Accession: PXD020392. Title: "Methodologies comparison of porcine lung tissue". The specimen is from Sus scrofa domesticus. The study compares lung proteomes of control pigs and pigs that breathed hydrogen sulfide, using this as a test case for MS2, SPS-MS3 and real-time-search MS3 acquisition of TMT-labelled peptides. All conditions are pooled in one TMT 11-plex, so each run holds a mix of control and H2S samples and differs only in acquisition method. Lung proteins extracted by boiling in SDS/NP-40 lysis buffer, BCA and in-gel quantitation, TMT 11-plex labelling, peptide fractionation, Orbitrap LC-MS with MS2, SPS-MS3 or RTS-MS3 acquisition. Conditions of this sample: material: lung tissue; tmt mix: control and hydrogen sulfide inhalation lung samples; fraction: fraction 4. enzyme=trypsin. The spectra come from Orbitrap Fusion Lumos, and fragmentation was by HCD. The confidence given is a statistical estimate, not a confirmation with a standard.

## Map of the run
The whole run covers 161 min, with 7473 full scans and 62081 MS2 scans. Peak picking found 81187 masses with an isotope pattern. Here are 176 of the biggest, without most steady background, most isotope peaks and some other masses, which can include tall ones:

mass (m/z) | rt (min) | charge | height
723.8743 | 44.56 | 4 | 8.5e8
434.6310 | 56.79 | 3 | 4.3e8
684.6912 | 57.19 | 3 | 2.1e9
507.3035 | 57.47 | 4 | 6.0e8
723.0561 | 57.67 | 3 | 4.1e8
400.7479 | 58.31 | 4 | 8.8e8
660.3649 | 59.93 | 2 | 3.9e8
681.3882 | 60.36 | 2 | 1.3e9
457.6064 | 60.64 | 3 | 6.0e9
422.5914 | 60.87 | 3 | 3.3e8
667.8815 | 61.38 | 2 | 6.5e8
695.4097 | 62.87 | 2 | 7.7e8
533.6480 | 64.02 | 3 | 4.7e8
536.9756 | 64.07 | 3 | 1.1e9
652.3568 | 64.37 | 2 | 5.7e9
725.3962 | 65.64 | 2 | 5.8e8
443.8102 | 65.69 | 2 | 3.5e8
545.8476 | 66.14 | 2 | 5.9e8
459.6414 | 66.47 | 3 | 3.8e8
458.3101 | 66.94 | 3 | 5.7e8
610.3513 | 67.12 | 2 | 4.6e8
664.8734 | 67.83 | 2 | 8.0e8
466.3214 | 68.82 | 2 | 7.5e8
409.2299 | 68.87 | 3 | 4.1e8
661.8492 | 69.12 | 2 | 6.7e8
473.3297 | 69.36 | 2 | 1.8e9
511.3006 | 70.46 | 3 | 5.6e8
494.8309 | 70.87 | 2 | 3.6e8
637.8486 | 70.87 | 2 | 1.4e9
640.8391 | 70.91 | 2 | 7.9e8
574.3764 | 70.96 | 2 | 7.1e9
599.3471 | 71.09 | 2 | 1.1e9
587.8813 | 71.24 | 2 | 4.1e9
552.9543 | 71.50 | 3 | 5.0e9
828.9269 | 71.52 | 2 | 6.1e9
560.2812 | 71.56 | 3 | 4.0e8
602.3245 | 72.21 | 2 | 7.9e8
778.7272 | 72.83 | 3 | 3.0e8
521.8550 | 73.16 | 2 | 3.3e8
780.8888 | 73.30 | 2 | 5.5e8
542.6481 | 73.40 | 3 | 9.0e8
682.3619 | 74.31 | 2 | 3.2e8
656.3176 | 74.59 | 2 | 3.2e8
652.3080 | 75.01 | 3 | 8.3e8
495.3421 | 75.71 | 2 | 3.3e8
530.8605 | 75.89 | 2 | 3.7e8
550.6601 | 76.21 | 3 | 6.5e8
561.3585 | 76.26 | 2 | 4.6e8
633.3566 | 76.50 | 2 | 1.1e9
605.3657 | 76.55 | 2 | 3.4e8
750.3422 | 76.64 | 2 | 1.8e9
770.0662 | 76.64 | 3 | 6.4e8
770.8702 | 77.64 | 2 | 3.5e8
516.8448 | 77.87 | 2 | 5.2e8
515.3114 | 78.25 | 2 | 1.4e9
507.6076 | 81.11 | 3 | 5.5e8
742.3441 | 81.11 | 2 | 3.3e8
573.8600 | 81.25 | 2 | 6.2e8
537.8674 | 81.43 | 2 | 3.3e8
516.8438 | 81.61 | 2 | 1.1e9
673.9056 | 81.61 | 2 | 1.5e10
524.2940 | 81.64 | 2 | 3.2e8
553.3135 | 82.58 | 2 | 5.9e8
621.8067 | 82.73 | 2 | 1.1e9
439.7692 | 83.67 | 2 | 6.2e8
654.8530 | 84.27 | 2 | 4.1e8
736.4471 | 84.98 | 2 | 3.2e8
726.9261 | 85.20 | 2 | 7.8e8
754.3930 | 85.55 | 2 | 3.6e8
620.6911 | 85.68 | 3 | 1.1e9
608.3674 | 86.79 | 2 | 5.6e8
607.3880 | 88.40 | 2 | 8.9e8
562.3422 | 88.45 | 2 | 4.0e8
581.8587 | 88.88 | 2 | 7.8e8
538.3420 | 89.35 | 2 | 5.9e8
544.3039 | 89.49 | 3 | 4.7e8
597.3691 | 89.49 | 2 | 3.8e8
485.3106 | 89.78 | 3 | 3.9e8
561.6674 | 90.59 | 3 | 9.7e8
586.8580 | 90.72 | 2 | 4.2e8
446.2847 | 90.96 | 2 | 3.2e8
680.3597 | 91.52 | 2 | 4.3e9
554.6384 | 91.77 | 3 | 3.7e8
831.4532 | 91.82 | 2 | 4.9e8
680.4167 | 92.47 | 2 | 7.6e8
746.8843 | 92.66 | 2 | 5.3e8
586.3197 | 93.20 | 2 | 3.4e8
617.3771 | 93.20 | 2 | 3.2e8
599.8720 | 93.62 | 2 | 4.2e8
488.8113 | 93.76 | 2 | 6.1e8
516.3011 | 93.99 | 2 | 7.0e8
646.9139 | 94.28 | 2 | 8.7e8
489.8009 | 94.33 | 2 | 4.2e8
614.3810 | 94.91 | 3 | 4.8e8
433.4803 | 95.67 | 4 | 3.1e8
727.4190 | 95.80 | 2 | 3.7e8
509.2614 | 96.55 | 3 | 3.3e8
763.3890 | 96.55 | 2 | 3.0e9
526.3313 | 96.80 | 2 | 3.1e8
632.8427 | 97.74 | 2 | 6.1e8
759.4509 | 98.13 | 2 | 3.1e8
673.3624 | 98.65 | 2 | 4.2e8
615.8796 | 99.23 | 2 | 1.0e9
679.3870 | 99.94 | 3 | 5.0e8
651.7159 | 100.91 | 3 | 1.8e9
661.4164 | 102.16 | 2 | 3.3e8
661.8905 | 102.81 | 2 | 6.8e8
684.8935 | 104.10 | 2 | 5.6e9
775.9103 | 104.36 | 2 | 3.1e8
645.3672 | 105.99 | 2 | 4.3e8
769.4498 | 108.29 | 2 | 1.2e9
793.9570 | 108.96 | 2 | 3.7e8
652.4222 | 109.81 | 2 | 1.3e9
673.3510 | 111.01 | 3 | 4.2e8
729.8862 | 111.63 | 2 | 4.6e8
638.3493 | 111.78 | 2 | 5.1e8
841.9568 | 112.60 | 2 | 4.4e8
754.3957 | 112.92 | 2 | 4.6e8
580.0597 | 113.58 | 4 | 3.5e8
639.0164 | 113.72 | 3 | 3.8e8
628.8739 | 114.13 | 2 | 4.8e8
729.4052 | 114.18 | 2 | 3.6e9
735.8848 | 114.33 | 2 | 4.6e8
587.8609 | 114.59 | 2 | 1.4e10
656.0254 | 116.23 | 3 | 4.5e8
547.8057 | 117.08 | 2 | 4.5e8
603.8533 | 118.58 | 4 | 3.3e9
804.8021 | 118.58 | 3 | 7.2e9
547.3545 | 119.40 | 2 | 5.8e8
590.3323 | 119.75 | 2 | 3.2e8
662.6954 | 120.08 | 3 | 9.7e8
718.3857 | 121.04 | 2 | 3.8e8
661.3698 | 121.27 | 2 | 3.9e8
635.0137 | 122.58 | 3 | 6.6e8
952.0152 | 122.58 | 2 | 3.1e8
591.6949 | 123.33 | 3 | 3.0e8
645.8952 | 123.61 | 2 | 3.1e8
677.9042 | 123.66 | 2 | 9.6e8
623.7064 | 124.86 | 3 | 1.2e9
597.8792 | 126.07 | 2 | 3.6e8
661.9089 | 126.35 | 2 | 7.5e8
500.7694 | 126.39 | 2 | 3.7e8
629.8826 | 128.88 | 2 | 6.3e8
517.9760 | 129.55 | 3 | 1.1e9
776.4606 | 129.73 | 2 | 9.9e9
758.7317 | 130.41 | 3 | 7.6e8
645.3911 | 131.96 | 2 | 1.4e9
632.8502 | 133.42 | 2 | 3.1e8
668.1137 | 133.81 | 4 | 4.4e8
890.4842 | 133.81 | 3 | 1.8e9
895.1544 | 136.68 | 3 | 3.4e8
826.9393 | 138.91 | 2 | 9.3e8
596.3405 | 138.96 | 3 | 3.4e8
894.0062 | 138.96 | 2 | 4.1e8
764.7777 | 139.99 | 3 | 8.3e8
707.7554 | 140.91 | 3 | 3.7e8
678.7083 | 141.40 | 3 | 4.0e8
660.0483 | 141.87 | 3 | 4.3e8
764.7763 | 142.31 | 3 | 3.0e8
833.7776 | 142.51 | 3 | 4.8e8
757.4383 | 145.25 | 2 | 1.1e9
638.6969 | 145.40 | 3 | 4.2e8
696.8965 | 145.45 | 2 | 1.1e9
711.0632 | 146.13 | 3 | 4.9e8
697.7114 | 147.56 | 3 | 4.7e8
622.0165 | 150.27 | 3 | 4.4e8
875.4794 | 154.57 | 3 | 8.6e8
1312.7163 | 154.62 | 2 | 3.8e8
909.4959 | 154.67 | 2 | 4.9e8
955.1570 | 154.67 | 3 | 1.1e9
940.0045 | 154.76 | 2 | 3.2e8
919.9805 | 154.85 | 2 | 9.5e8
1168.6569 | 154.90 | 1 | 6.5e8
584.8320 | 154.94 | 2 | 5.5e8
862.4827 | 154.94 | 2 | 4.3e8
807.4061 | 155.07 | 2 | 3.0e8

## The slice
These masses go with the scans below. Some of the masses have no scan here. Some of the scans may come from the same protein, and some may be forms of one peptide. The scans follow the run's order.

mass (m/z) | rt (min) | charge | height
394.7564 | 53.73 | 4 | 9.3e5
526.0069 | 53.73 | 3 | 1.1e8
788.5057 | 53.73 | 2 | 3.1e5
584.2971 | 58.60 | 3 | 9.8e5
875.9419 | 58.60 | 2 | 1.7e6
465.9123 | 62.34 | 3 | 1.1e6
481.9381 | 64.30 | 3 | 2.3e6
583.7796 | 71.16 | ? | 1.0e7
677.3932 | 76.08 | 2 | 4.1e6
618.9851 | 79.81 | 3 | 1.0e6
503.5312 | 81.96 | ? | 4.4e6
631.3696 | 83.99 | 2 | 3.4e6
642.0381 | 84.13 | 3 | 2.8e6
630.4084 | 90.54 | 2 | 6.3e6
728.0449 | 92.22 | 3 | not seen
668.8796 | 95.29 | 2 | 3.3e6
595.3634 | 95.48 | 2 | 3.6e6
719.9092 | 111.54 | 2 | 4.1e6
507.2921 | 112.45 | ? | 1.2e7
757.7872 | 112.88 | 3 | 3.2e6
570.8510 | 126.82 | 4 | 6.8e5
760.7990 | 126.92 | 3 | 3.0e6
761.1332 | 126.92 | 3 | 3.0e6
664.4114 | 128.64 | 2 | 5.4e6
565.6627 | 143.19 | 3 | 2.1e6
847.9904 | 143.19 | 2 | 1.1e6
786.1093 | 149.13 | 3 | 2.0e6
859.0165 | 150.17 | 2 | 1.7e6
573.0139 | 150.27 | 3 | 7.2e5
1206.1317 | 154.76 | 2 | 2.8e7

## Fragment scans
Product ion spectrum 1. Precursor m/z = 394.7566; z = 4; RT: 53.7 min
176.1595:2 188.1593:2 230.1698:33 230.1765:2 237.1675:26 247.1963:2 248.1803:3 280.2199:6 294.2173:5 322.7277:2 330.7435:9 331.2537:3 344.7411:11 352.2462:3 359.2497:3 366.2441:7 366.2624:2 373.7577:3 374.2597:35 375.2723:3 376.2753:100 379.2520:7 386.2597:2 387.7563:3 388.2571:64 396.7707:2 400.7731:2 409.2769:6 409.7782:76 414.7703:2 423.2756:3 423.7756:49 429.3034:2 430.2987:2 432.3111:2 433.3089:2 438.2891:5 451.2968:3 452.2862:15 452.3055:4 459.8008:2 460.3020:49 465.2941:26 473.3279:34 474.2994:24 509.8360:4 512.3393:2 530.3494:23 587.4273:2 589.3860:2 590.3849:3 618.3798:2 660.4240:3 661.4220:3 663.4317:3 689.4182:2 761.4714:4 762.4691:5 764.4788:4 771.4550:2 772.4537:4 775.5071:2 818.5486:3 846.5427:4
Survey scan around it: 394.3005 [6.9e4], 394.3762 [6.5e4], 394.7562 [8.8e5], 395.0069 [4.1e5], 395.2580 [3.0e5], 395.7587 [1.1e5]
Matched peaks: 376.2753 is y1, 473.3279 is y2, 237.1675 is y2++, 530.3494 is y3, 587.4273 is b1, 294.2173 is b1++, 344.7411 is b2++, 775.5071 is b3, 388.2571 is b3++, 846.5427 is b4, 423.7756 is b4++, 474.2994 is b5++, 359.2497 is y1-NH3, 512.3393 is y3-H2O, 379.2520 is b3-H2O++, 414.7703 is b4-H2O++, 465.2941 is b5-H2O++, 818.5486 is a4, 230.1698 is cleaved tag
Proposed peptides:
* [TMT6plex]-K[TMT6plex]TSATVGPK[TMT6plex] (secure, 99%)
From: Histone H2A (A0A480PJ61)

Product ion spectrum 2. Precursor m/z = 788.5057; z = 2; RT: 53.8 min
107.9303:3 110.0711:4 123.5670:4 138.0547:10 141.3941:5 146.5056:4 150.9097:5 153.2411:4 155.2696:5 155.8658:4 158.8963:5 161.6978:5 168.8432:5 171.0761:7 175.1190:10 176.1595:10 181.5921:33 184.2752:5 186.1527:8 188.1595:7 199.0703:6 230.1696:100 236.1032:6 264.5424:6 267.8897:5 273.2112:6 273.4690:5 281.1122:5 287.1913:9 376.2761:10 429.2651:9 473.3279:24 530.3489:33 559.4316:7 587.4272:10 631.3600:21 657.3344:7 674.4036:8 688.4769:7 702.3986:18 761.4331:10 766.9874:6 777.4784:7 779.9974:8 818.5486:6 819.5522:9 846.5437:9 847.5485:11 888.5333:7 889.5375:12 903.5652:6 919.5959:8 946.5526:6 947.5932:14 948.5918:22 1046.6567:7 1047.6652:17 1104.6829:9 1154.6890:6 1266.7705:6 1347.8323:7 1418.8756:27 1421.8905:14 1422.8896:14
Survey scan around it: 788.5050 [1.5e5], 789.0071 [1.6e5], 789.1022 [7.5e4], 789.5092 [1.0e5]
The same neutral mass as scan 1, at another charge and at about the same time. Recurring here: that scan's b1, b4, y1, y2 and y3.
Matched peaks: 376.2761 is y1, 473.3279 is y2, 530.3489 is y3, 888.5333 is y7, 587.4272 is b1, 688.4769 is b2, 846.5437 is b4, 947.5932 is b5, 1046.6567 is b6, 559.4316 is a1, 818.5486 is a4, 919.5959 is a5, 779.9974 is p-NH3++, 230.1696 is cleaved tag
Proposed peptides:
* [TMT6plex]-K[TMT6plex]TSATVGPK[TMT6plex] (secure, 99%)
From: Histone H2A (A0A480PJ61)

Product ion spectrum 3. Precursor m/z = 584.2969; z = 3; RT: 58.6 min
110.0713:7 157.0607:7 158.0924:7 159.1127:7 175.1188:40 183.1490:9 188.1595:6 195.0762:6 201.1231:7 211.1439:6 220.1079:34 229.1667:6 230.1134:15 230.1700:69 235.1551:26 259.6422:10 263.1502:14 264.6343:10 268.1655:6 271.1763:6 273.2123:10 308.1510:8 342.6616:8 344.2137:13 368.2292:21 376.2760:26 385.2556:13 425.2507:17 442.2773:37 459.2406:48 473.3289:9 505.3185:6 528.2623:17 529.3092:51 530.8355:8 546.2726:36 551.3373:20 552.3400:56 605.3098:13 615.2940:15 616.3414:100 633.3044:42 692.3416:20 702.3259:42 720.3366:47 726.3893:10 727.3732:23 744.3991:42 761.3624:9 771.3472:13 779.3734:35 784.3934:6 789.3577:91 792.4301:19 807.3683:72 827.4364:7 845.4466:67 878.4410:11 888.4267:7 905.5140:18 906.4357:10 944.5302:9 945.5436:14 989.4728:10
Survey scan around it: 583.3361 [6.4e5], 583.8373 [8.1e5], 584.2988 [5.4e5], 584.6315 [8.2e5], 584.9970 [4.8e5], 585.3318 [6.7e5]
Matched peaks: 175.1188 is y1, 385.2556 is y3, 442.2773 is y4, 529.3092 is y5, 616.3414 is y6, 744.3991 is y7, 845.4466 is y8, 344.2137 is b1, 459.2406 is b2, 546.2726 is b3, 633.3044 is b4, 720.3366 is b5, 807.3683 is b6, 906.4357 is b7, 158.0924 is y1-NH3, 271.1763 is y2-NH3, 368.2292 is y3-NH3, 425.2507 is y4-NH3, 726.3893 is y7-H2O, 727.3732 is y7-NH3, 827.4364 is y8-H2O, 528.2623 is b3-H2O, 615.2940 is b4-H2O, 702.3259 is b5-H2O, 789.3577 is b6-H2O, 888.4267 is b7-H2O, 989.4728 is b8-H2O, 605.3098 is a4, 692.3416 is a5, 779.3734 is a6, 878.4410 is a7, 183.1490 is int PL-CO, 201.1231 is int VT, 211.1439 is int PL, 230.1134 is int TQ, 268.1655 is int GPL, 230.1700 is cleaved tag
Proposed peptides:
* [TMT6plex]-NDSSSSVTQSSGPLR (secure, 99%)
From: KIAA0408 (KIAA0408, A0A8D0UWD3)

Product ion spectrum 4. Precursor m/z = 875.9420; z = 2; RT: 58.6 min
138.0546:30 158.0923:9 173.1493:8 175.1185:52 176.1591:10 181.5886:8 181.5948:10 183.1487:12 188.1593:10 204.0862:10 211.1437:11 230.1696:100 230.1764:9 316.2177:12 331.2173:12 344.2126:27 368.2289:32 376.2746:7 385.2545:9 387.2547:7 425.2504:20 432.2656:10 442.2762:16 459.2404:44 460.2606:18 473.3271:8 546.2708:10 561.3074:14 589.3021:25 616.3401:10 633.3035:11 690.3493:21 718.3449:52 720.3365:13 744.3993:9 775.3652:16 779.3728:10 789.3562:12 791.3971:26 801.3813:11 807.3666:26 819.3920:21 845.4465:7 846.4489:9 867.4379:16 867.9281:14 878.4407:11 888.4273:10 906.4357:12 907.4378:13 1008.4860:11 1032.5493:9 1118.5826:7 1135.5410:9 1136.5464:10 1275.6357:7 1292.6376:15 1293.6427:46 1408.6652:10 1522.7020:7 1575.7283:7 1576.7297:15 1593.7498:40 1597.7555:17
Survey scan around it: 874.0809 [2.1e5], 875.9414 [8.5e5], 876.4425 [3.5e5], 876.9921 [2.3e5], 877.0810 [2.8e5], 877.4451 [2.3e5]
The same neutral mass as scan 3, at another charge and at about the same time. Recurring here: scan 3's b6, b7, y1, y3, y4, y6, y7 and y8.
Matched peaks: 175.1185 is y1, 385.2545 is y3, 442.2762 is y4, 616.3401 is y6, 744.3993 is y7, 845.4465 is y8, 1118.5826 is y11, 1292.6376 is y13, 344.2126 is b1, 459.2404 is b2, 546.2708 is b3, 633.3035 is b4, 720.3365 is b5, 807.3666 is b6, 906.4357 is b7, 1135.5410 is b9, 158.0923 is y1-NH3, 368.2289 is y3-NH3, 425.2504 is y4-NH3, 789.3562 is b6-H2O, 888.4273 is b7-H2O, 316.2177 is a1, 779.3728 is a6, 878.4407 is a7, 230.1696 is cleaved tag, 907.4378 is b7 isotope, 1136.5464 is b9 isotope
Proposed peptides:
* [TMT6plex]-NDSSSSVTQSSGPLR (secure, 99%)
From: KIAA0408 (KIAA0408, A0A8D0UWD3)

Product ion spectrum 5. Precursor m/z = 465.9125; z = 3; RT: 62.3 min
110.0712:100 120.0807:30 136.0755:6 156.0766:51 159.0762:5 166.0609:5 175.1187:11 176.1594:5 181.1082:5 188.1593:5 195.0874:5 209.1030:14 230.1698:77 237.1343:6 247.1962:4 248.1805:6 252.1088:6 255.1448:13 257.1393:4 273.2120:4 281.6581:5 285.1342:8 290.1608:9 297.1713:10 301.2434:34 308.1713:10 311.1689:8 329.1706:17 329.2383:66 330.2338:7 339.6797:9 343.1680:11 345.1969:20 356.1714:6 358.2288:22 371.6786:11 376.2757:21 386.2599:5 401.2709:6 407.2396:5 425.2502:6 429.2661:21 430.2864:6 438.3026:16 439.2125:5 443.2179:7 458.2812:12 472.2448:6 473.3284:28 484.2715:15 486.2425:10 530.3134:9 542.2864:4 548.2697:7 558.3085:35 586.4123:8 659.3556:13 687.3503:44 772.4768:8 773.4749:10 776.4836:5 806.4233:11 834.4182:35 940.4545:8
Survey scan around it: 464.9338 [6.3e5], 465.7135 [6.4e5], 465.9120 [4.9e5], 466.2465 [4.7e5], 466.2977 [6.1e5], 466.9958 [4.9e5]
Matched peaks: 156.0766 is y1, 255.1448 is y2, 425.2502 is y4, 281.6581 is y5++, 358.2288 is b1, 429.2661 is b2, 558.3085 is b3, 687.3503 is b4, 834.4182 is b5, 486.2425 is b6++, 237.1343 is y2-H2O, 407.2396 is y4-H2O, 330.2338 is a1, 401.2709 is a2, 530.3134 is a3, 659.3556 is a4, 806.4233 is a5, 181.1082 is int HA-CO, 209.1030 is int HA, 257.1393 is int FH-CO, 285.1342 is int FH, 308.1713 is int HAV, 356.1714 is int FHA, 110.0712 is H immonium, 120.0807 is F immonium, 230.1698 is cleaved tag
Proposed peptides:
* [TMT6plex]-QAEEFHAVVH (secure, 99%)
From: Dystonin (DST, A0A8D0Y8V1)

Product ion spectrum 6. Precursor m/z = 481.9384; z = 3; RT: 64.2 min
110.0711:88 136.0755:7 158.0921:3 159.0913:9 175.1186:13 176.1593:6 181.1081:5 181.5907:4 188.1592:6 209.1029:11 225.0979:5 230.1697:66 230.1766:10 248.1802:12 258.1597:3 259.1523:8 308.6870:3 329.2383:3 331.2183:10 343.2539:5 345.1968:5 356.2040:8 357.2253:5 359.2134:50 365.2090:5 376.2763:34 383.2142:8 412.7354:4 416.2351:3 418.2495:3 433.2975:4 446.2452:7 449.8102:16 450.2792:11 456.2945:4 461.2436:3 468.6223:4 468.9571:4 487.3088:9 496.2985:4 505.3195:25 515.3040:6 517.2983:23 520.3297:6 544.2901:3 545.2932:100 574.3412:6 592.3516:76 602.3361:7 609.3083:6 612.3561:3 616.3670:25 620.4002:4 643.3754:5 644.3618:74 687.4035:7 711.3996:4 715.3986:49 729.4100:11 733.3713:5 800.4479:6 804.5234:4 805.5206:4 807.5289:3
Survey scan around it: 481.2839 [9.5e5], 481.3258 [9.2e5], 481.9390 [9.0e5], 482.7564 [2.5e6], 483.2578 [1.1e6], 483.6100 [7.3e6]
Matched peaks: 376.2763 is y1, 505.3195 is y2, 592.3516 is y3, 729.4100 is y4, 365.2090 is y4++, 800.4479 is y5, 359.2134 is b1, 545.2932 is b2, 644.3618 is b3, 715.3986 is b4, 487.3088 is y2-H2O, 574.3412 is y3-H2O, 711.3996 is y4-H2O, 356.2040 is y4-H2O++, 461.2436 is b6-H2O++, 331.2183 is a1, 517.2983 is a2, 616.3670 is a3, 687.4035 is a4, 181.1081 is int AH-CO, 209.1029 is int AH, 225.0979 is int HS, 110.0711 is H immonium, 159.0913 is W immonium, 230.1697 is cleaved tag
Proposed peptides:
* [TMT6plex]-EWVAHSEK[TMT6plex] (secure, 99%)
From: Sperm acrosome associated 9 (A0A4X1T5H9)

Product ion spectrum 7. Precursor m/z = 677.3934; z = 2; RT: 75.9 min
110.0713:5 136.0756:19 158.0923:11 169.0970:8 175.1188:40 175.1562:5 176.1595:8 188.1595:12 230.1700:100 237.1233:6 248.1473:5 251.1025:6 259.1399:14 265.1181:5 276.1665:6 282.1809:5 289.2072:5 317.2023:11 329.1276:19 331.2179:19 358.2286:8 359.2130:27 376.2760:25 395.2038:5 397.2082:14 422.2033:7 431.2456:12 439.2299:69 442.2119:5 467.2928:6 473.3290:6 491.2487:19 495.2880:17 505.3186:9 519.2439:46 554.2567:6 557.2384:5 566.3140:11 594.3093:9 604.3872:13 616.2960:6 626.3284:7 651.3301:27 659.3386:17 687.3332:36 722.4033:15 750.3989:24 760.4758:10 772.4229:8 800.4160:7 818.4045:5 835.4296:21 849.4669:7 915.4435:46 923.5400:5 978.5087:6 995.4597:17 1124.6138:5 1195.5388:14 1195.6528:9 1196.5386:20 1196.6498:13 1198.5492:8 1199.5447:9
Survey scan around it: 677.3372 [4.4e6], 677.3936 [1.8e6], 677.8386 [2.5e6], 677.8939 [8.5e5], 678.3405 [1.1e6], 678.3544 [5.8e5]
Matched peaks: 376.2760 is y1, 505.3186 is y2, 604.3872 is y3, 760.4758 is y5, 923.5400 is y6, 317.2023 is b1, 431.2456 is b2, 594.3093 is b3, 651.3301 is b4, 750.3989 is b5, 849.4669 is b6, 978.5087 is b7, 289.2072 is a1, 566.3140 is a3, 722.4033 is a5, 136.0756 is Y immonium, 230.1700 is cleaved tag
Proposed peptides:
* [TMT6plex]-SNYGVVEK[TMT6plex] (secure, 99%)
From: KIAA0408 (KIAA0408, A0A8D0UWD3)
Probable co-eluting peptide: [TMT6plex]-EC[Carbamidomethyl]PAIDYTR, charge 2, m/z 677.34; its peaks: 175.1188 is y1, 276.1665 is y2, 439.2299 is y3, 519.2439 is b2, 554.2567 is y4, 616.2960 is b3, 687.3332 is b4, 800.4160 is b5, 835.4296 is y7, 915.4435 is b6, 995.4597 is y8

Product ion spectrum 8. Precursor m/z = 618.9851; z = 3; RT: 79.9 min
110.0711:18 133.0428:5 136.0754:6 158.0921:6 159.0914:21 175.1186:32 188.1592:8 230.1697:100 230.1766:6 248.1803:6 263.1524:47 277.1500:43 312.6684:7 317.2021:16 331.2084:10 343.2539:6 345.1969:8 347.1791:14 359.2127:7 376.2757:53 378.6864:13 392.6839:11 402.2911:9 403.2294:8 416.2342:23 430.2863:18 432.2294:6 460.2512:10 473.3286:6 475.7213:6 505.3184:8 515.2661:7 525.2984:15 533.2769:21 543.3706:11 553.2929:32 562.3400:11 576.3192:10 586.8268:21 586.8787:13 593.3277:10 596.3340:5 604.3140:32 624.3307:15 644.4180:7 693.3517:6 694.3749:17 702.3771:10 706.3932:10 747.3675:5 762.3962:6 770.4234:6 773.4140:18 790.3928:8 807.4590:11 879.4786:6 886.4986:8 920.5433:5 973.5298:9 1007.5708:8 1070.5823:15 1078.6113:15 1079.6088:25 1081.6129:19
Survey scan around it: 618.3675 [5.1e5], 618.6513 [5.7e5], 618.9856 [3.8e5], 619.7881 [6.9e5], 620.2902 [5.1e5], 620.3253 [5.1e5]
Matched peaks: 175.1186 is y1, 331.2084 is y3, 460.2512 is y4, 702.3771 is y6, 773.4140 is y7, 886.4986 is y8, 973.5298 is y9, 1070.5823 is y10, 359.2127 is b1, 416.2342 is b2, 553.2929 is b3, 277.1500 is b3++, 624.3307 is b4, 312.6684 is b4++, 392.6839 is b5++, 158.0921 is y1-NH3, 475.7213 is b7-H2O++, 525.2984 is a3, 596.3340 is a4, 110.0711 is H immonium, 133.0428 is C(cam) immonium, 230.1697 is cleaved tag
Proposed peptides:
* [TMT6plex]-EGHAC[Carbamidomethyl]PSLALEEGVR selected as M+1 (secure, 99%)
From: Dystonin (DST, A0A8D0Y8V1)

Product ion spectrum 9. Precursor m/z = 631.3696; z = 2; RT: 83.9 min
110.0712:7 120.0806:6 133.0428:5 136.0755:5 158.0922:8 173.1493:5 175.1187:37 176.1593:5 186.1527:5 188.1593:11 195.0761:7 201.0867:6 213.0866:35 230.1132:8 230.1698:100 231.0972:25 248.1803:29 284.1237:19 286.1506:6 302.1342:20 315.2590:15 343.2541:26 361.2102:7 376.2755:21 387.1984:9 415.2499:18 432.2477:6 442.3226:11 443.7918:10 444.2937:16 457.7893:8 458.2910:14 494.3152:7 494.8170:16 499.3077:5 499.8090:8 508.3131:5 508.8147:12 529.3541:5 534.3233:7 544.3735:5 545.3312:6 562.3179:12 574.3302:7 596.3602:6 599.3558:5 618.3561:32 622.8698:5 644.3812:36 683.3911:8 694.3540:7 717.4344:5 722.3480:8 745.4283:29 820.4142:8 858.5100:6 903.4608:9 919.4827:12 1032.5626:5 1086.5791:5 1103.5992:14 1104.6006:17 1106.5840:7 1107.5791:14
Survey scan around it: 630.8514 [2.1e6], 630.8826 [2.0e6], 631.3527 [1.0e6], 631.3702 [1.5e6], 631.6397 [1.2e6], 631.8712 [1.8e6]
Matched peaks: 175.1187 is y1, 618.3561 is y5, 820.4142 is y7, 919.4827 is y8, 343.2541 is b1, 442.3226 is b2, 529.3541 is b3, 644.3812 is b4, 745.4283 is b5, 858.5100 is b6, 158.0922 is y1-NH3, 286.1506 is y2-NH3, 387.1984 is y3-NH3, 315.2590 is a1, 717.4344 is a5, 284.1237 is int VSD-H2O, 302.1342 is int VSD, 230.1698 is cleaved tag
Proposed peptides:
* [TMT6plex]-LVSDTITQR (secure, 99%)
From: Dystonin (DST, A0A8D0Y8V1)
Probable co-eluting peptide: [TMT6plex]-GQFC[Carbamidomethyl]QEC[Carbamidomethyl]ASGYK[TMT6plex], charge 3, m/z 631.64; its peaks: 376.2755 is y1, 415.2499 is b2, 562.3179 is b3, 596.3602 is y3, 683.3911 is y4, 722.3480 is b4

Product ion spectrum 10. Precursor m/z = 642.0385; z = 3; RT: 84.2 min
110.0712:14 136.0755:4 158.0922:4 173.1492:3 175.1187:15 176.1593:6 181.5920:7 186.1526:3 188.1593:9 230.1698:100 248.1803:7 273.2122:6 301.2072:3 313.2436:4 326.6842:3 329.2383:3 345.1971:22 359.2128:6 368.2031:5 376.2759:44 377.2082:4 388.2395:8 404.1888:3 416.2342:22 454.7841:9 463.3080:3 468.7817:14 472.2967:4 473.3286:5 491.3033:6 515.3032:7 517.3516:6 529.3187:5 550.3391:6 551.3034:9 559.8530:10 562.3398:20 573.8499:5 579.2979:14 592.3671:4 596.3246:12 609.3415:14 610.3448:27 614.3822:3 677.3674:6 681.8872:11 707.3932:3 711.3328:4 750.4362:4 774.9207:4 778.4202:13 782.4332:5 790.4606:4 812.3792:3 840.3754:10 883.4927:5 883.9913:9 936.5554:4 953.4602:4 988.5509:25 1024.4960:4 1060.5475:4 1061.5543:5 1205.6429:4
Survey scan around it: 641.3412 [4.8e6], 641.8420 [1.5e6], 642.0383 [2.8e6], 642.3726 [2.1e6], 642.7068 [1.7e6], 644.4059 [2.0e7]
Matched peaks: 376.2759 is y1, 491.3033 is y2, 562.3398 is y3, 677.3674 is y4, 778.4202 is y5, 988.5509 is y7, 790.4606 is y10++, 345.1971 is b1, 416.2342 is b2, 579.2979 is b3, 936.5554 is b4, 468.7817 is b4++, 573.8499 is b6++, 681.8872 is b8++, 774.9207 is b10++, 388.2395 is a2, 551.3034 is a3, 592.3671 is int AYK[TMT6plex], 136.0755 is Y immonium, 230.1698 is cleaved tag
Proposed peptides:
* [TMT6plex]-DAYK[TMT6plex]PITDADK[TMT6plex] (secure, 99%)
From: Dystonin (DST, A0A8D0Y8V1)

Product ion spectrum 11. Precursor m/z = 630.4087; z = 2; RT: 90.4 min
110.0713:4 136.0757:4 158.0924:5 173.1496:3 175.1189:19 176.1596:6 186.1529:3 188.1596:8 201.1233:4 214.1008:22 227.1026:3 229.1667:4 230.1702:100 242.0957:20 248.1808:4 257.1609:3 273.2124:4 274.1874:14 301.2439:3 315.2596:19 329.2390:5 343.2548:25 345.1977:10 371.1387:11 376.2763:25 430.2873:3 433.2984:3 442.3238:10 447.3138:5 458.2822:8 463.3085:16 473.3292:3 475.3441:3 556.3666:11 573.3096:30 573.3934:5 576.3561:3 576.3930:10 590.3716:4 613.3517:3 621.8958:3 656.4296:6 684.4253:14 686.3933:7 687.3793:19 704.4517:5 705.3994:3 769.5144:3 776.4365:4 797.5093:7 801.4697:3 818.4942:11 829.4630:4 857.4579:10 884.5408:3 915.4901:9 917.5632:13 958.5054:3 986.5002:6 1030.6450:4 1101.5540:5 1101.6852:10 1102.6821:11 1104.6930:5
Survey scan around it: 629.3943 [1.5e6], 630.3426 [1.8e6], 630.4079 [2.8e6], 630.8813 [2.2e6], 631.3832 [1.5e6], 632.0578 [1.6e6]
Matched peaks: 376.2763 is y1, 463.3085 is y2, 576.3930 is y3, 704.4517 is y4, 818.4942 is y5, 917.5632 is y6, 343.2548 is b1, 442.3238 is b2, 556.3666 is b3, 684.4253 is b4, 797.5093 is b5, 884.5408 is b6, 801.4697 is y5-NH3, 315.2596 is a1, 656.4296 is a4, 769.5144 is a5, 621.8958 is p-NH3++, 230.1702 is cleaved tag
Proposed peptides:
* [TMT6plex]-IVNQLSK[TMT6plex] (secure, 99%)
From: Junction plakoglobin (Jup, Q8WNW3)

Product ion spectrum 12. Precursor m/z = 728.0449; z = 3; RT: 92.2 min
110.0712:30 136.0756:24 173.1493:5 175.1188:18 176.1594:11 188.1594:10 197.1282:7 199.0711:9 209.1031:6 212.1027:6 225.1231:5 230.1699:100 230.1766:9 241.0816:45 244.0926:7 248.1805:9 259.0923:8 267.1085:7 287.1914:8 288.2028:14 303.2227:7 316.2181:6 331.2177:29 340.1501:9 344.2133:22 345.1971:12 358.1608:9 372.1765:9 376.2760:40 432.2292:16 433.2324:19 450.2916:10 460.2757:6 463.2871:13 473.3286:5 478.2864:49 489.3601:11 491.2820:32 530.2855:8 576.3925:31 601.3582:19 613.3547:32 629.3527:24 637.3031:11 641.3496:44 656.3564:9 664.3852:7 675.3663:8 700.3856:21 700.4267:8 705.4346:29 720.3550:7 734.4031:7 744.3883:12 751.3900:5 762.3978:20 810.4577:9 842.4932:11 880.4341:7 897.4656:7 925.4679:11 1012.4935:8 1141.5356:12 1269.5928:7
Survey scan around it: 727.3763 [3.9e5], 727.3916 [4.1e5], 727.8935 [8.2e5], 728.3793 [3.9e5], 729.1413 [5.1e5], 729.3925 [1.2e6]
Matched peaks: 376.2760 is y1, 489.3601 is y2, 576.3925 is y3, 705.4346 is y4, 842.4932 is y5, 344.2133 is b1, 491.2820 is b2, 675.3663 is b4, 762.3978 is b5, 925.4679 is b6, 1012.4935 is b7, 1141.5356 is b8, 1269.5928 is b9, 744.3883 is b5-H2O, 316.2181 is a1, 463.2871 is a2, 734.4031 is a5, 897.4656 is a6, 110.0712 is H immonium, 136.0756 is Y immonium, 230.1699 is cleaved tag
Proposed peptides:
* [TMT6plex]-NFPSSYSEQAHESLK[TMT6plex] (secure, 99%)
From: KIAA0408 (KIAA0408, A0A8D0UWD3)

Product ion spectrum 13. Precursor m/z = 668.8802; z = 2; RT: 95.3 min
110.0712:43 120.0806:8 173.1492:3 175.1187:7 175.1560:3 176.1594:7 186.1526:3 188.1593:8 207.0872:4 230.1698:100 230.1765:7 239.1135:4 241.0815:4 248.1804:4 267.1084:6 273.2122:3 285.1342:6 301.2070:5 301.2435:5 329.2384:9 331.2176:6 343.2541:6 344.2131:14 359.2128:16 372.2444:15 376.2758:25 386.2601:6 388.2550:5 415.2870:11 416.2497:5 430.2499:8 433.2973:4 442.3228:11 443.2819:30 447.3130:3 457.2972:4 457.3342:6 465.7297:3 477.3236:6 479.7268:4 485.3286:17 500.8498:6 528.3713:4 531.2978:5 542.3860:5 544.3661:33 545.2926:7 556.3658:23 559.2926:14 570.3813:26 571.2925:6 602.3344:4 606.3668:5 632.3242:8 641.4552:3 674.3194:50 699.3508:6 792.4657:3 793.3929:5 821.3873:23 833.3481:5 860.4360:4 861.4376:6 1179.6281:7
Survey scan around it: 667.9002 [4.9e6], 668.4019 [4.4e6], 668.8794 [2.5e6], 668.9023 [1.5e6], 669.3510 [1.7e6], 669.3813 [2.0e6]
Matched peaks: 376.2758 is y1, 477.3236 is y2, 606.3668 is y3, 792.4657 is y5, 416.2497 is b1, 545.2926 is b2, 632.3242 is b3, 860.4360 is b5, 344.2131 is y4-H2O++, 388.2550 is a1, 230.1698 is cleaved tag
Proposed peptides:
* [TMT6plex]-WESVETK[TMT6plex] (probable, 90%)
From: Dystonin (DST, A0A8D0Y8V1)

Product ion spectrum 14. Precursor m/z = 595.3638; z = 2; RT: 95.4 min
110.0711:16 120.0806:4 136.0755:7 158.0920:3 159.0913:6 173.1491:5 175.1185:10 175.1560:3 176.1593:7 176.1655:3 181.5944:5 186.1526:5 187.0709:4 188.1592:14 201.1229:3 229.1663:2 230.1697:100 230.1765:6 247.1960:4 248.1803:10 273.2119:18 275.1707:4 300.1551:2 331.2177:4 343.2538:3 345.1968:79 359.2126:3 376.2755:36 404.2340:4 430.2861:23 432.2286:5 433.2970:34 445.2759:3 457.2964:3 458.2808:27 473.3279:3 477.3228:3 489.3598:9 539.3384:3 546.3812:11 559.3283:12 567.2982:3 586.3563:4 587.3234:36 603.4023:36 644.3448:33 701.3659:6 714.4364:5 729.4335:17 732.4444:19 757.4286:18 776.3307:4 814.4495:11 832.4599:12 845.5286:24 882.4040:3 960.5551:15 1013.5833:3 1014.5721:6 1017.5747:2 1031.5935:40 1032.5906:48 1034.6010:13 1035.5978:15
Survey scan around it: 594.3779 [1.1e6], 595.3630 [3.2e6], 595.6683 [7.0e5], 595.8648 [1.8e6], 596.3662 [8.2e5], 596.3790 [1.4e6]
Matched peaks: 376.2755 is y1, 433.2970 is y2, 546.3812 is y3, 603.4023 is y4, 732.4444 is y5, 845.5286 is y6, 345.1968 is b1, 458.2808 is b2, 587.3234 is b3, 644.3448 is b4, 757.4286 is b5, 814.4495 is b6, 714.4364 is y5-H2O, 430.2861 is a2, 559.3283 is a3, 729.4335 is a5, 586.3563 is p-H2O++, 187.0709 is int EG, 300.1551 is int LEG, 230.1697 is cleaved tag
Proposed peptides:
* [TMT6plex]-DLEGLGK[TMT6plex] (secure, 99%)
From: Dystonin (DST, A0A8D0Y8V1)

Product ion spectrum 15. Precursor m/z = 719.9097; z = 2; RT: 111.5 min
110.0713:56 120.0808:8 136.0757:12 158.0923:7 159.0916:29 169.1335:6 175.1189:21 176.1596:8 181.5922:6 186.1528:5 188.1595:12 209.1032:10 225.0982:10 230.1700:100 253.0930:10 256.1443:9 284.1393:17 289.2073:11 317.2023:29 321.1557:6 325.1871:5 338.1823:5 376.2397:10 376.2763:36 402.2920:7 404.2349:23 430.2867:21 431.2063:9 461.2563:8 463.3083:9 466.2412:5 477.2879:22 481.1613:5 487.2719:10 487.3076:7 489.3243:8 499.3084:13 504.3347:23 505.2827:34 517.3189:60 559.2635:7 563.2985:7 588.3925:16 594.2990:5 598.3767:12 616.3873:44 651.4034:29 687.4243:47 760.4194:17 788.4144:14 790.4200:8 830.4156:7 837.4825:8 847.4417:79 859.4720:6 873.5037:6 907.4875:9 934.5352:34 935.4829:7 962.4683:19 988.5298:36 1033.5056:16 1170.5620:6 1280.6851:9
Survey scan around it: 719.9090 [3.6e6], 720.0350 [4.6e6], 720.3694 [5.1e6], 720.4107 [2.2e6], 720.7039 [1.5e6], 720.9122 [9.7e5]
Matched peaks: 376.2763 is y1, 504.3347 is y2, 651.4034 is y3, 837.4825 is y4, 934.5352 is y5, 317.2023 is b1, 404.2349 is b2, 505.2827 is b3, 788.4144 is b5, 935.4829 is b6, 487.3076 is y2-NH3, 487.2719 is b3-H2O, 289.2073 is a1, 376.2397 is a2, 477.2879 is a3, 760.4194 is a5, 907.4875 is a6, 431.2063 is int PWF, 559.2635 is int PWFQ, 120.0808 is F immonium, 159.0916 is W immonium, 230.1700 is cleaved tag
Proposed peptides:
* [TMT6plex]-SSTPWFQK[TMT6plex] (secure, 99%)
From: KIAA0408 (KIAA0408, A0A8D0UWD3)

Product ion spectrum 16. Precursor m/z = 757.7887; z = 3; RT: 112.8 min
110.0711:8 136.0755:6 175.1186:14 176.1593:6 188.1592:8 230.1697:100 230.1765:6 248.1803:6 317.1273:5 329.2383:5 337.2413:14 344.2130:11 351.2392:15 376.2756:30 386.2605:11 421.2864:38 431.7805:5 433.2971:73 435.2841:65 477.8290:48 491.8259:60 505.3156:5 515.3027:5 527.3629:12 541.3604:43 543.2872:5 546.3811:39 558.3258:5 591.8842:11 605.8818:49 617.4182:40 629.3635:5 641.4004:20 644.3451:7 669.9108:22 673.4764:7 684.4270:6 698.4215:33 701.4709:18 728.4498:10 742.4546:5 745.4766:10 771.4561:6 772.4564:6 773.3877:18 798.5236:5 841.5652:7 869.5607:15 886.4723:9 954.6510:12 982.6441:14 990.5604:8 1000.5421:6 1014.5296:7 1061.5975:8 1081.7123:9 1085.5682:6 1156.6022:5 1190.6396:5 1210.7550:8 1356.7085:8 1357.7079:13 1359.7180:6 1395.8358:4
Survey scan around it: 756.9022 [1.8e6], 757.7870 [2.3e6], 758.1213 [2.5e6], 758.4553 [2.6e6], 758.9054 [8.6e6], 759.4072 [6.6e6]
Matched peaks: 376.2756 is y1, 433.2971 is y2, 546.3811 is y3, 617.4182 is y4, 745.4766 is y5, 990.5604 is y8, 1061.5975 is y9, 1190.6396 is y10, 344.2130 is b1, 701.4709 is b2, 351.2392 is b2++, 798.5236 is b3, 869.5607 is b4, 435.2841 is b4++, 982.6441 is b5, 491.8259 is b5++, 1081.7123 is b6, 541.3604 is b6++, 1210.7550 is b7, 605.8818 is b7++, 641.4004 is b8++, 669.9108 is b9++, 1395.8358 is b10, 698.4215 is b10++, 728.4498 is y5-NH3, 673.4764 is a2, 841.5652 is a4, 954.6510 is a5, 317.1273 is int GMQ, 230.1697 is cleaved tag
Proposed peptides:
* [TMT6plex]-NK[TMT6plex]PAIVEAGGMQALGK[TMT6plex] (secure, 99%)
From: Junction plakoglobin (Jup, Q8WNW3)

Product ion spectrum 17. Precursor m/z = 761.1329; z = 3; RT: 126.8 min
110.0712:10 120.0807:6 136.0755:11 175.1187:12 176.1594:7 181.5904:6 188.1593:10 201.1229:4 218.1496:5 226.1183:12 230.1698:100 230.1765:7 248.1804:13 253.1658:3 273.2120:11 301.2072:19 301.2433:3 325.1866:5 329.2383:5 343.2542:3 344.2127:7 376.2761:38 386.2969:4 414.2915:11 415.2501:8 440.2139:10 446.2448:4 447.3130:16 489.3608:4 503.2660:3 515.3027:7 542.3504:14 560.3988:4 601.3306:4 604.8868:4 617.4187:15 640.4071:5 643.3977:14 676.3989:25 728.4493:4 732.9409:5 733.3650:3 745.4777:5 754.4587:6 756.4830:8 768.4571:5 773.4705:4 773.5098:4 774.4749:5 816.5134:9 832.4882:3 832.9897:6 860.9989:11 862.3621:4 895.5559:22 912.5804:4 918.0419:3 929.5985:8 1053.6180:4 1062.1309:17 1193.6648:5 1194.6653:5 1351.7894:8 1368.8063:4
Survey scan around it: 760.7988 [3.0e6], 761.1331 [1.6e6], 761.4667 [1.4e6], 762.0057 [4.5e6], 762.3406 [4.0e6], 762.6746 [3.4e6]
Matched peaks: 376.2761 is y1, 447.3130 is y2, 560.3988 is y3, 617.4187 is y4, 745.4777 is y5, 816.5134 is y6, 929.5985 is y7, 1368.8063 is y11, 301.2072 is b1, 414.2915 is b2, 542.3504 is b3, 643.3977 is b4, 756.4830 is b5, 912.5804 is b6, 1351.7894 is b10, 676.3989 is b10++, 732.9409 is b11++, 768.4571 is b12++, 832.4882 is b13++, 860.9989 is b14++, 728.4493 is y5-NH3, 895.5559 is b6-NH3, 273.2120 is a1, 386.2969 is a2, 226.1183 is int PQ, 325.1866 is int PQV, 440.2139 is int PQVD, 230.1698 is cleaved tag, 832.9897 is b13++ isotope
Proposed peptides:
* [TMT6plex]-ALQTLRPQVDLAQGLAK[TMT6plex] selected as M+1 (secure, 99%)
From: Dystonin (DST, A0A8D0Y8V1)

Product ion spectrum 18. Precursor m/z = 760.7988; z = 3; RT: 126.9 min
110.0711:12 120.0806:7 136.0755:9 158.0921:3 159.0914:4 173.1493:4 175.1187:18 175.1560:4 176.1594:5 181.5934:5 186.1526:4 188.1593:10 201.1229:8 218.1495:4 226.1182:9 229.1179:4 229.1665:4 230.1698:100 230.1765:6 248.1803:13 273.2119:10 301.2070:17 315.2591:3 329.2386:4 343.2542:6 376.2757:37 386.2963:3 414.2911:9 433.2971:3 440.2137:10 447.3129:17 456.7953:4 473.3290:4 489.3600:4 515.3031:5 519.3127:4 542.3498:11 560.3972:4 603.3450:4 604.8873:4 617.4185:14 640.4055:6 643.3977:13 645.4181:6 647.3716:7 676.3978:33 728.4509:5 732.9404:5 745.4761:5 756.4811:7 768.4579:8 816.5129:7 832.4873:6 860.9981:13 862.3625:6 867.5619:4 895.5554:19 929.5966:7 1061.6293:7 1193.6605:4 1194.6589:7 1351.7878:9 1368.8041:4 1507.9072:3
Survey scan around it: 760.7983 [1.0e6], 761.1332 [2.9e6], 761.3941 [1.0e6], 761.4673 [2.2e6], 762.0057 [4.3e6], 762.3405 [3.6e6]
Matched peaks: 376.2757 is y1, 447.3129 is y2, 560.3972 is y3, 617.4185 is y4, 745.4761 is y5, 816.5129 is y6, 929.5966 is y7, 1368.8041 is y11, 301.2070 is b1, 414.2911 is b2, 542.3498 is b3, 643.3977 is b4, 756.4811 is b5, 456.7953 is b6++, 1351.7878 is b10, 676.3978 is b10++, 732.9404 is b11++, 768.4579 is b12++, 832.4873 is b13++, 860.9981 is b14++, 728.4509 is y5-NH3, 895.5554 is b6-NH3, 273.2119 is a1, 386.2963 is a2, 201.1229 is int DL-CO, 226.1182 is int PQ, 229.1179 is int DL, 440.2137 is int PQVD, 230.1698 is cleaved tag
Proposed peptides:
* [TMT6plex]-ALQTLRPQVDLAQGLAK[TMT6plex] (secure, 99%)
From: Dystonin (DST, A0A8D0Y8V1)

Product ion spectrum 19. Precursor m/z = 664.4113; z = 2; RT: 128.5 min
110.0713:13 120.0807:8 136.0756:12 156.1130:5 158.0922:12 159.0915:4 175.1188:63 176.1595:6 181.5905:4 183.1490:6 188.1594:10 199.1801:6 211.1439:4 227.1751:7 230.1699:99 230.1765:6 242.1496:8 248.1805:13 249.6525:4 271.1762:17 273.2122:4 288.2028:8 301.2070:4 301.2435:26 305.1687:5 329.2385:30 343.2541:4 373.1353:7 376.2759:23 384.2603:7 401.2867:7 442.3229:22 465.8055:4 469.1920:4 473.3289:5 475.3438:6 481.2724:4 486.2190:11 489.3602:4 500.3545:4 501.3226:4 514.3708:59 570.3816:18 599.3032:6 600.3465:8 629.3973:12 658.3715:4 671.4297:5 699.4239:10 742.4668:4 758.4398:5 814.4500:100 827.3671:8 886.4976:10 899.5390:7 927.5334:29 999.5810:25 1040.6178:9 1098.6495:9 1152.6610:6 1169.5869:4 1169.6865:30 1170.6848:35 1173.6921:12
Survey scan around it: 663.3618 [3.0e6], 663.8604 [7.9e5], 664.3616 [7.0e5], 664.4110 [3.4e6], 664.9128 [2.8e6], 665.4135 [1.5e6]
Matched peaks: 175.1188 is y1, 288.2028 is y2, 401.2867 is y3, 514.3708 is y4, 629.3973 is y5, 758.4398 is y6, 886.4976 is y7, 999.5810 is y8, 329.2385 is b1, 442.3229 is b2, 570.3816 is b3, 699.4239 is b4, 814.4500 is b5, 927.5334 is b6, 1040.6178 is b7, 158.0922 is y1-NH3, 271.1762 is y2-NH3, 384.2603 is y3-NH3, 301.2435 is a1, 671.4297 is a4, 899.5390 is a6, 199.1801 is int IL-CO, 227.1751 is int IL, 242.1496 is int LQ, 373.1353 is int QED, 486.2190 is int LQED, 230.1699 is cleaved tag
Proposed peptides:
* [TMT6plex]-VLQEDILLR (secure, 99%)
From: Dystonin (DST, A0A8D0Y8V1)

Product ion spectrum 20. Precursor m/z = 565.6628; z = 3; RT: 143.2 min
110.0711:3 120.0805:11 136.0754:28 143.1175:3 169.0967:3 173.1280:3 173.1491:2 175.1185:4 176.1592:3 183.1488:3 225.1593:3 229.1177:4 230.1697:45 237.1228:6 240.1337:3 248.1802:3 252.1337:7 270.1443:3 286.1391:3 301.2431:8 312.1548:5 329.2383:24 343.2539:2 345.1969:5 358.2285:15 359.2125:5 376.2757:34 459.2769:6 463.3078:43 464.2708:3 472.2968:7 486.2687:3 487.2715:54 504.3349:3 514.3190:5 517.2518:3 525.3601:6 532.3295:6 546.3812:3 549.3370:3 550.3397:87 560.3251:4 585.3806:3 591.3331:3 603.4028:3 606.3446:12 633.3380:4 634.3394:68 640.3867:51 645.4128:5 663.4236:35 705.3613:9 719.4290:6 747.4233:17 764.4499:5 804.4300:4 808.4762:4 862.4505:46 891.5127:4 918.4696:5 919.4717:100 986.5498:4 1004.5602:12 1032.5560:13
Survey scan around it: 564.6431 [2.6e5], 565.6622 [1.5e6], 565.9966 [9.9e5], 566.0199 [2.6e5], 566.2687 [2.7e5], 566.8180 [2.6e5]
Matched peaks: 376.2757 is y1, 463.3078 is y2, 550.3397 is y3, 663.4236 is y4, 358.2285 is b1, 487.2715 is b2, 634.3394 is b3, 747.4233 is b4, 862.4505 is b5, 919.4717 is b6, 1032.5560 is b7, 532.3295 is y3-H2O, 645.4128 is y4-H2O, 459.2769 is a2, 606.3446 is a3, 719.4290 is a4, 1004.5602 is a7, 229.1177 is int ID, 286.1391 is int IDG, 120.0805 is F immonium, 230.1697 is cleaved tag
Proposed peptides:
* [TMT6plex]-QEFIDGILSSK[TMT6plex] (secure, 99%)
From: Dystonin (DST, A0A8D0Y8V1)

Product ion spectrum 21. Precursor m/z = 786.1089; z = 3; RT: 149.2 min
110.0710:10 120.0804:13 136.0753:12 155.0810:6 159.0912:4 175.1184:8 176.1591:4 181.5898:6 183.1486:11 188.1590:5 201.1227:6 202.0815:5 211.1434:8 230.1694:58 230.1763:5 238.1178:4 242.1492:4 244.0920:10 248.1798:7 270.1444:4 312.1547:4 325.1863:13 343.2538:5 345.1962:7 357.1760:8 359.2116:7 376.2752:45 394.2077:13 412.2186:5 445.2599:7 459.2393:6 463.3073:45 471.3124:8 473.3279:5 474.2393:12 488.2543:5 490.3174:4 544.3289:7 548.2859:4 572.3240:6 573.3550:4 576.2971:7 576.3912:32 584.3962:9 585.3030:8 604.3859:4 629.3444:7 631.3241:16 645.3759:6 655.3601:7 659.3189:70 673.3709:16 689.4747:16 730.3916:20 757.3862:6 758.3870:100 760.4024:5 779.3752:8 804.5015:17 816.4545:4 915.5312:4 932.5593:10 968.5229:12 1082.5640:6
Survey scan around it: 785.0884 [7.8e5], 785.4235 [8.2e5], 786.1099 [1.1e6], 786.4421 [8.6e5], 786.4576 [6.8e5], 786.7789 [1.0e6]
Matched peaks: 376.2752 is y1, 463.3073 is y2, 576.3912 is y3, 689.4747 is y4, 804.5015 is y5, 932.5593 is y6, 359.2116 is b1, 474.2393 is b2, 659.3189 is b4, 758.3870 is b5, 968.5229 is b7, 1082.5640 is b8, 915.5312 is y6-NH3, 631.3241 is a4, 730.3916 is a5, 183.1486 is int PL-CO, 201.1227 is int IS, 202.0815 is int NS, 211.1434 is int PL, 242.1492 is int LQ, 244.0920 is int QD, 325.1863 is int QVP, 357.1760 is int LQD, 412.2186 is int PLNS, 230.1694 is cleaved tag
Proposed peptides:
* [TMT6plex]-EDGQVPLNSAALQDIISK[TMT6plex] (secure, 99%)
From: Dystonin (DST, A0A8D0Y8V1)

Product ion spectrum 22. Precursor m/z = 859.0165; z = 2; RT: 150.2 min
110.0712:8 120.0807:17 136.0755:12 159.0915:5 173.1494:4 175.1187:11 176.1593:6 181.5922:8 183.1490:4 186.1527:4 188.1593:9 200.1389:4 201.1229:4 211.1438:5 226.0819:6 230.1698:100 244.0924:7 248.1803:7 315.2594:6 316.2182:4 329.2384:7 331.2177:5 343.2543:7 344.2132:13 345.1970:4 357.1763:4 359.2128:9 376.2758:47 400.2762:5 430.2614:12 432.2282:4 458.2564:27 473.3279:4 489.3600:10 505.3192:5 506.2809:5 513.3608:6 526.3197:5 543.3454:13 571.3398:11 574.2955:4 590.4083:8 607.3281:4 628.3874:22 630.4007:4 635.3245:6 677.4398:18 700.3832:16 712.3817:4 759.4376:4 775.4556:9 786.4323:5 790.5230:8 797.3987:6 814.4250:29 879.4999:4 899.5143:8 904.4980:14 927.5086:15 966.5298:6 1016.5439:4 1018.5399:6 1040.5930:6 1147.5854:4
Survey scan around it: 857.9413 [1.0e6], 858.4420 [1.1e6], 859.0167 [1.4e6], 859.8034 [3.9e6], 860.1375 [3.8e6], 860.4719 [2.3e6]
Matched peaks: 376.2758 is y1, 489.3600 is y2, 590.4083 is y3, 677.4398 is y4, 790.5230 is y5, 344.2132 is b1, 458.2564 is b2, 571.3398 is b3, 700.3832 is b4, 814.4250 is b5, 927.5086 is b6, 1040.5930 is b7, 797.3987 is b5-NH3, 316.2182 is a1, 430.2614 is a2, 543.3454 is a3, 786.4323 is a5, 899.5143 is a6, 357.1763 is int NIE, 230.1698 is cleaved tag
Proposed peptides:
* [TMT6plex]-NNIENLISTLK[TMT6plex] (secure, 99%)
From: Dystonin (DST, A0A8D0Y8V1)

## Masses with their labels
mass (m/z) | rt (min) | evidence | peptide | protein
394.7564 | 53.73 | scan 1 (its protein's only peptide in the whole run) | [TMT6plex]-K[TMT6plex]TSATVGPK[TMT6plex] | Histone H2A (A0A480PJ61) (rests on one peptide)
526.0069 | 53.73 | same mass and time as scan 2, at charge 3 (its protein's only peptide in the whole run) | [TMT6plex]-K[TMT6plex]TSATVGPK[TMT6plex] | Histone H2A (A0A480PJ61) (rests on one peptide)
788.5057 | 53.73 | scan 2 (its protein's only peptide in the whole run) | [TMT6plex]-K[TMT6plex]TSATVGPK[TMT6plex] | Histone H2A (A0A480PJ61) (rests on one peptide)
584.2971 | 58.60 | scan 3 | [TMT6plex]-NDSSSSVTQSSGPLR | KIAA0408 (A0A8D0UWD3)
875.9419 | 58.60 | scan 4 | [TMT6plex]-NDSSSSVTQSSGPLR | KIAA0408 (A0A8D0UWD3)
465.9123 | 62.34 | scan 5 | [TMT6plex]-QAEEFHAVVH | DST
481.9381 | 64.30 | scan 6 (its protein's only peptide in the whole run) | [TMT6plex]-EWVAHSEK[TMT6plex] | Sperm acrosome associated 9 (A0A4X1T5H9) (rests on one peptide)
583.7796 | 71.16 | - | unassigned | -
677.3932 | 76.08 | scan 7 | [TMT6plex]-SNYGVVEK[TMT6plex] | KIAA0408 (A0A8D0UWD3)
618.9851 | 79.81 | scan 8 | [TMT6plex]-EGHAC[Carbamidomethyl]PSLALEEGVR selected as M+1 | DST
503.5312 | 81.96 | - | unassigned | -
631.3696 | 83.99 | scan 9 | [TMT6plex]-LVSDTITQR | DST
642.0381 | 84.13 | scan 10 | [TMT6plex]-DAYK[TMT6plex]PITDADK[TMT6plex] | DST
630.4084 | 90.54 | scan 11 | [TMT6plex]-IVNQLSK[TMT6plex] | Jup
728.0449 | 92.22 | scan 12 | [TMT6plex]-NFPSSYSEQAHESLK[TMT6plex] | KIAA0408 (A0A8D0UWD3)
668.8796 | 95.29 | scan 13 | [TMT6plex]-WESVETK[TMT6plex] | DST
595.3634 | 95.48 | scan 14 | [TMT6plex]-DLEGLGK[TMT6plex] | DST
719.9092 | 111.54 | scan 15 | [TMT6plex]-SSTPWFQK[TMT6plex] | KIAA0408 (A0A8D0UWD3)
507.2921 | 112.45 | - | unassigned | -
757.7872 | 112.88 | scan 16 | [TMT6plex]-NK[TMT6plex]PAIVEAGGMQALGK[TMT6plex] | Jup
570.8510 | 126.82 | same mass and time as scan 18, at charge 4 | [TMT6plex]-ALQTLRPQVDLAQGLAK[TMT6plex] | DST
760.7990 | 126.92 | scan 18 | [TMT6plex]-ALQTLRPQVDLAQGLAK[TMT6plex] | DST
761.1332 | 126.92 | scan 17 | [TMT6plex]-ALQTLRPQVDLAQGLAK[TMT6plex] selected as M+1 | DST
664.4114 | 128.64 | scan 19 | [TMT6plex]-VLQEDILLR | DST
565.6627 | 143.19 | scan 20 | [TMT6plex]-QEFIDGILSSK[TMT6plex] | DST
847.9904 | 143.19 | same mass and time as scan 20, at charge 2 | [TMT6plex]-QEFIDGILSSK[TMT6plex] | DST
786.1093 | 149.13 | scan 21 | [TMT6plex]-EDGQVPLNSAALQDIISK[TMT6plex] | DST
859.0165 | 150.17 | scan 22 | [TMT6plex]-NNIENLISTLK[TMT6plex] | DST
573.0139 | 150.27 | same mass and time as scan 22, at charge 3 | [TMT6plex]-NNIENLISTLK[TMT6plex] | DST
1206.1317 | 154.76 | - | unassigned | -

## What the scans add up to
- Scans 3, 4, 7, 12 and 15: 4 peptides of KIAA0408 (KIAA0408, A0A8D0UWD3). These scans cover residues 275-289, 371-378, 407-421 and 556-563 of its 691 residues.
- Scans 5, 8, 9, 10, 13, 14, 17, 18, 19, 20, 21 and 22: 11 peptides of Dystonin (DST, A0A8D0Y8V1). These scans cover residues 81-95, 1446-1456, 1524-1530, 4409-4426, 5337-5353, 5882-5890, 6038-6046, 6803-6809, 7150-7159, 7447-7457 and 7494-7504 of its 7834 residues.
- Scans 11 and 16: 2 peptides of Junction plakoglobin (Jup, Q8WNW3). These scans cover residues 165-171 and 344-359 of its 745 residues.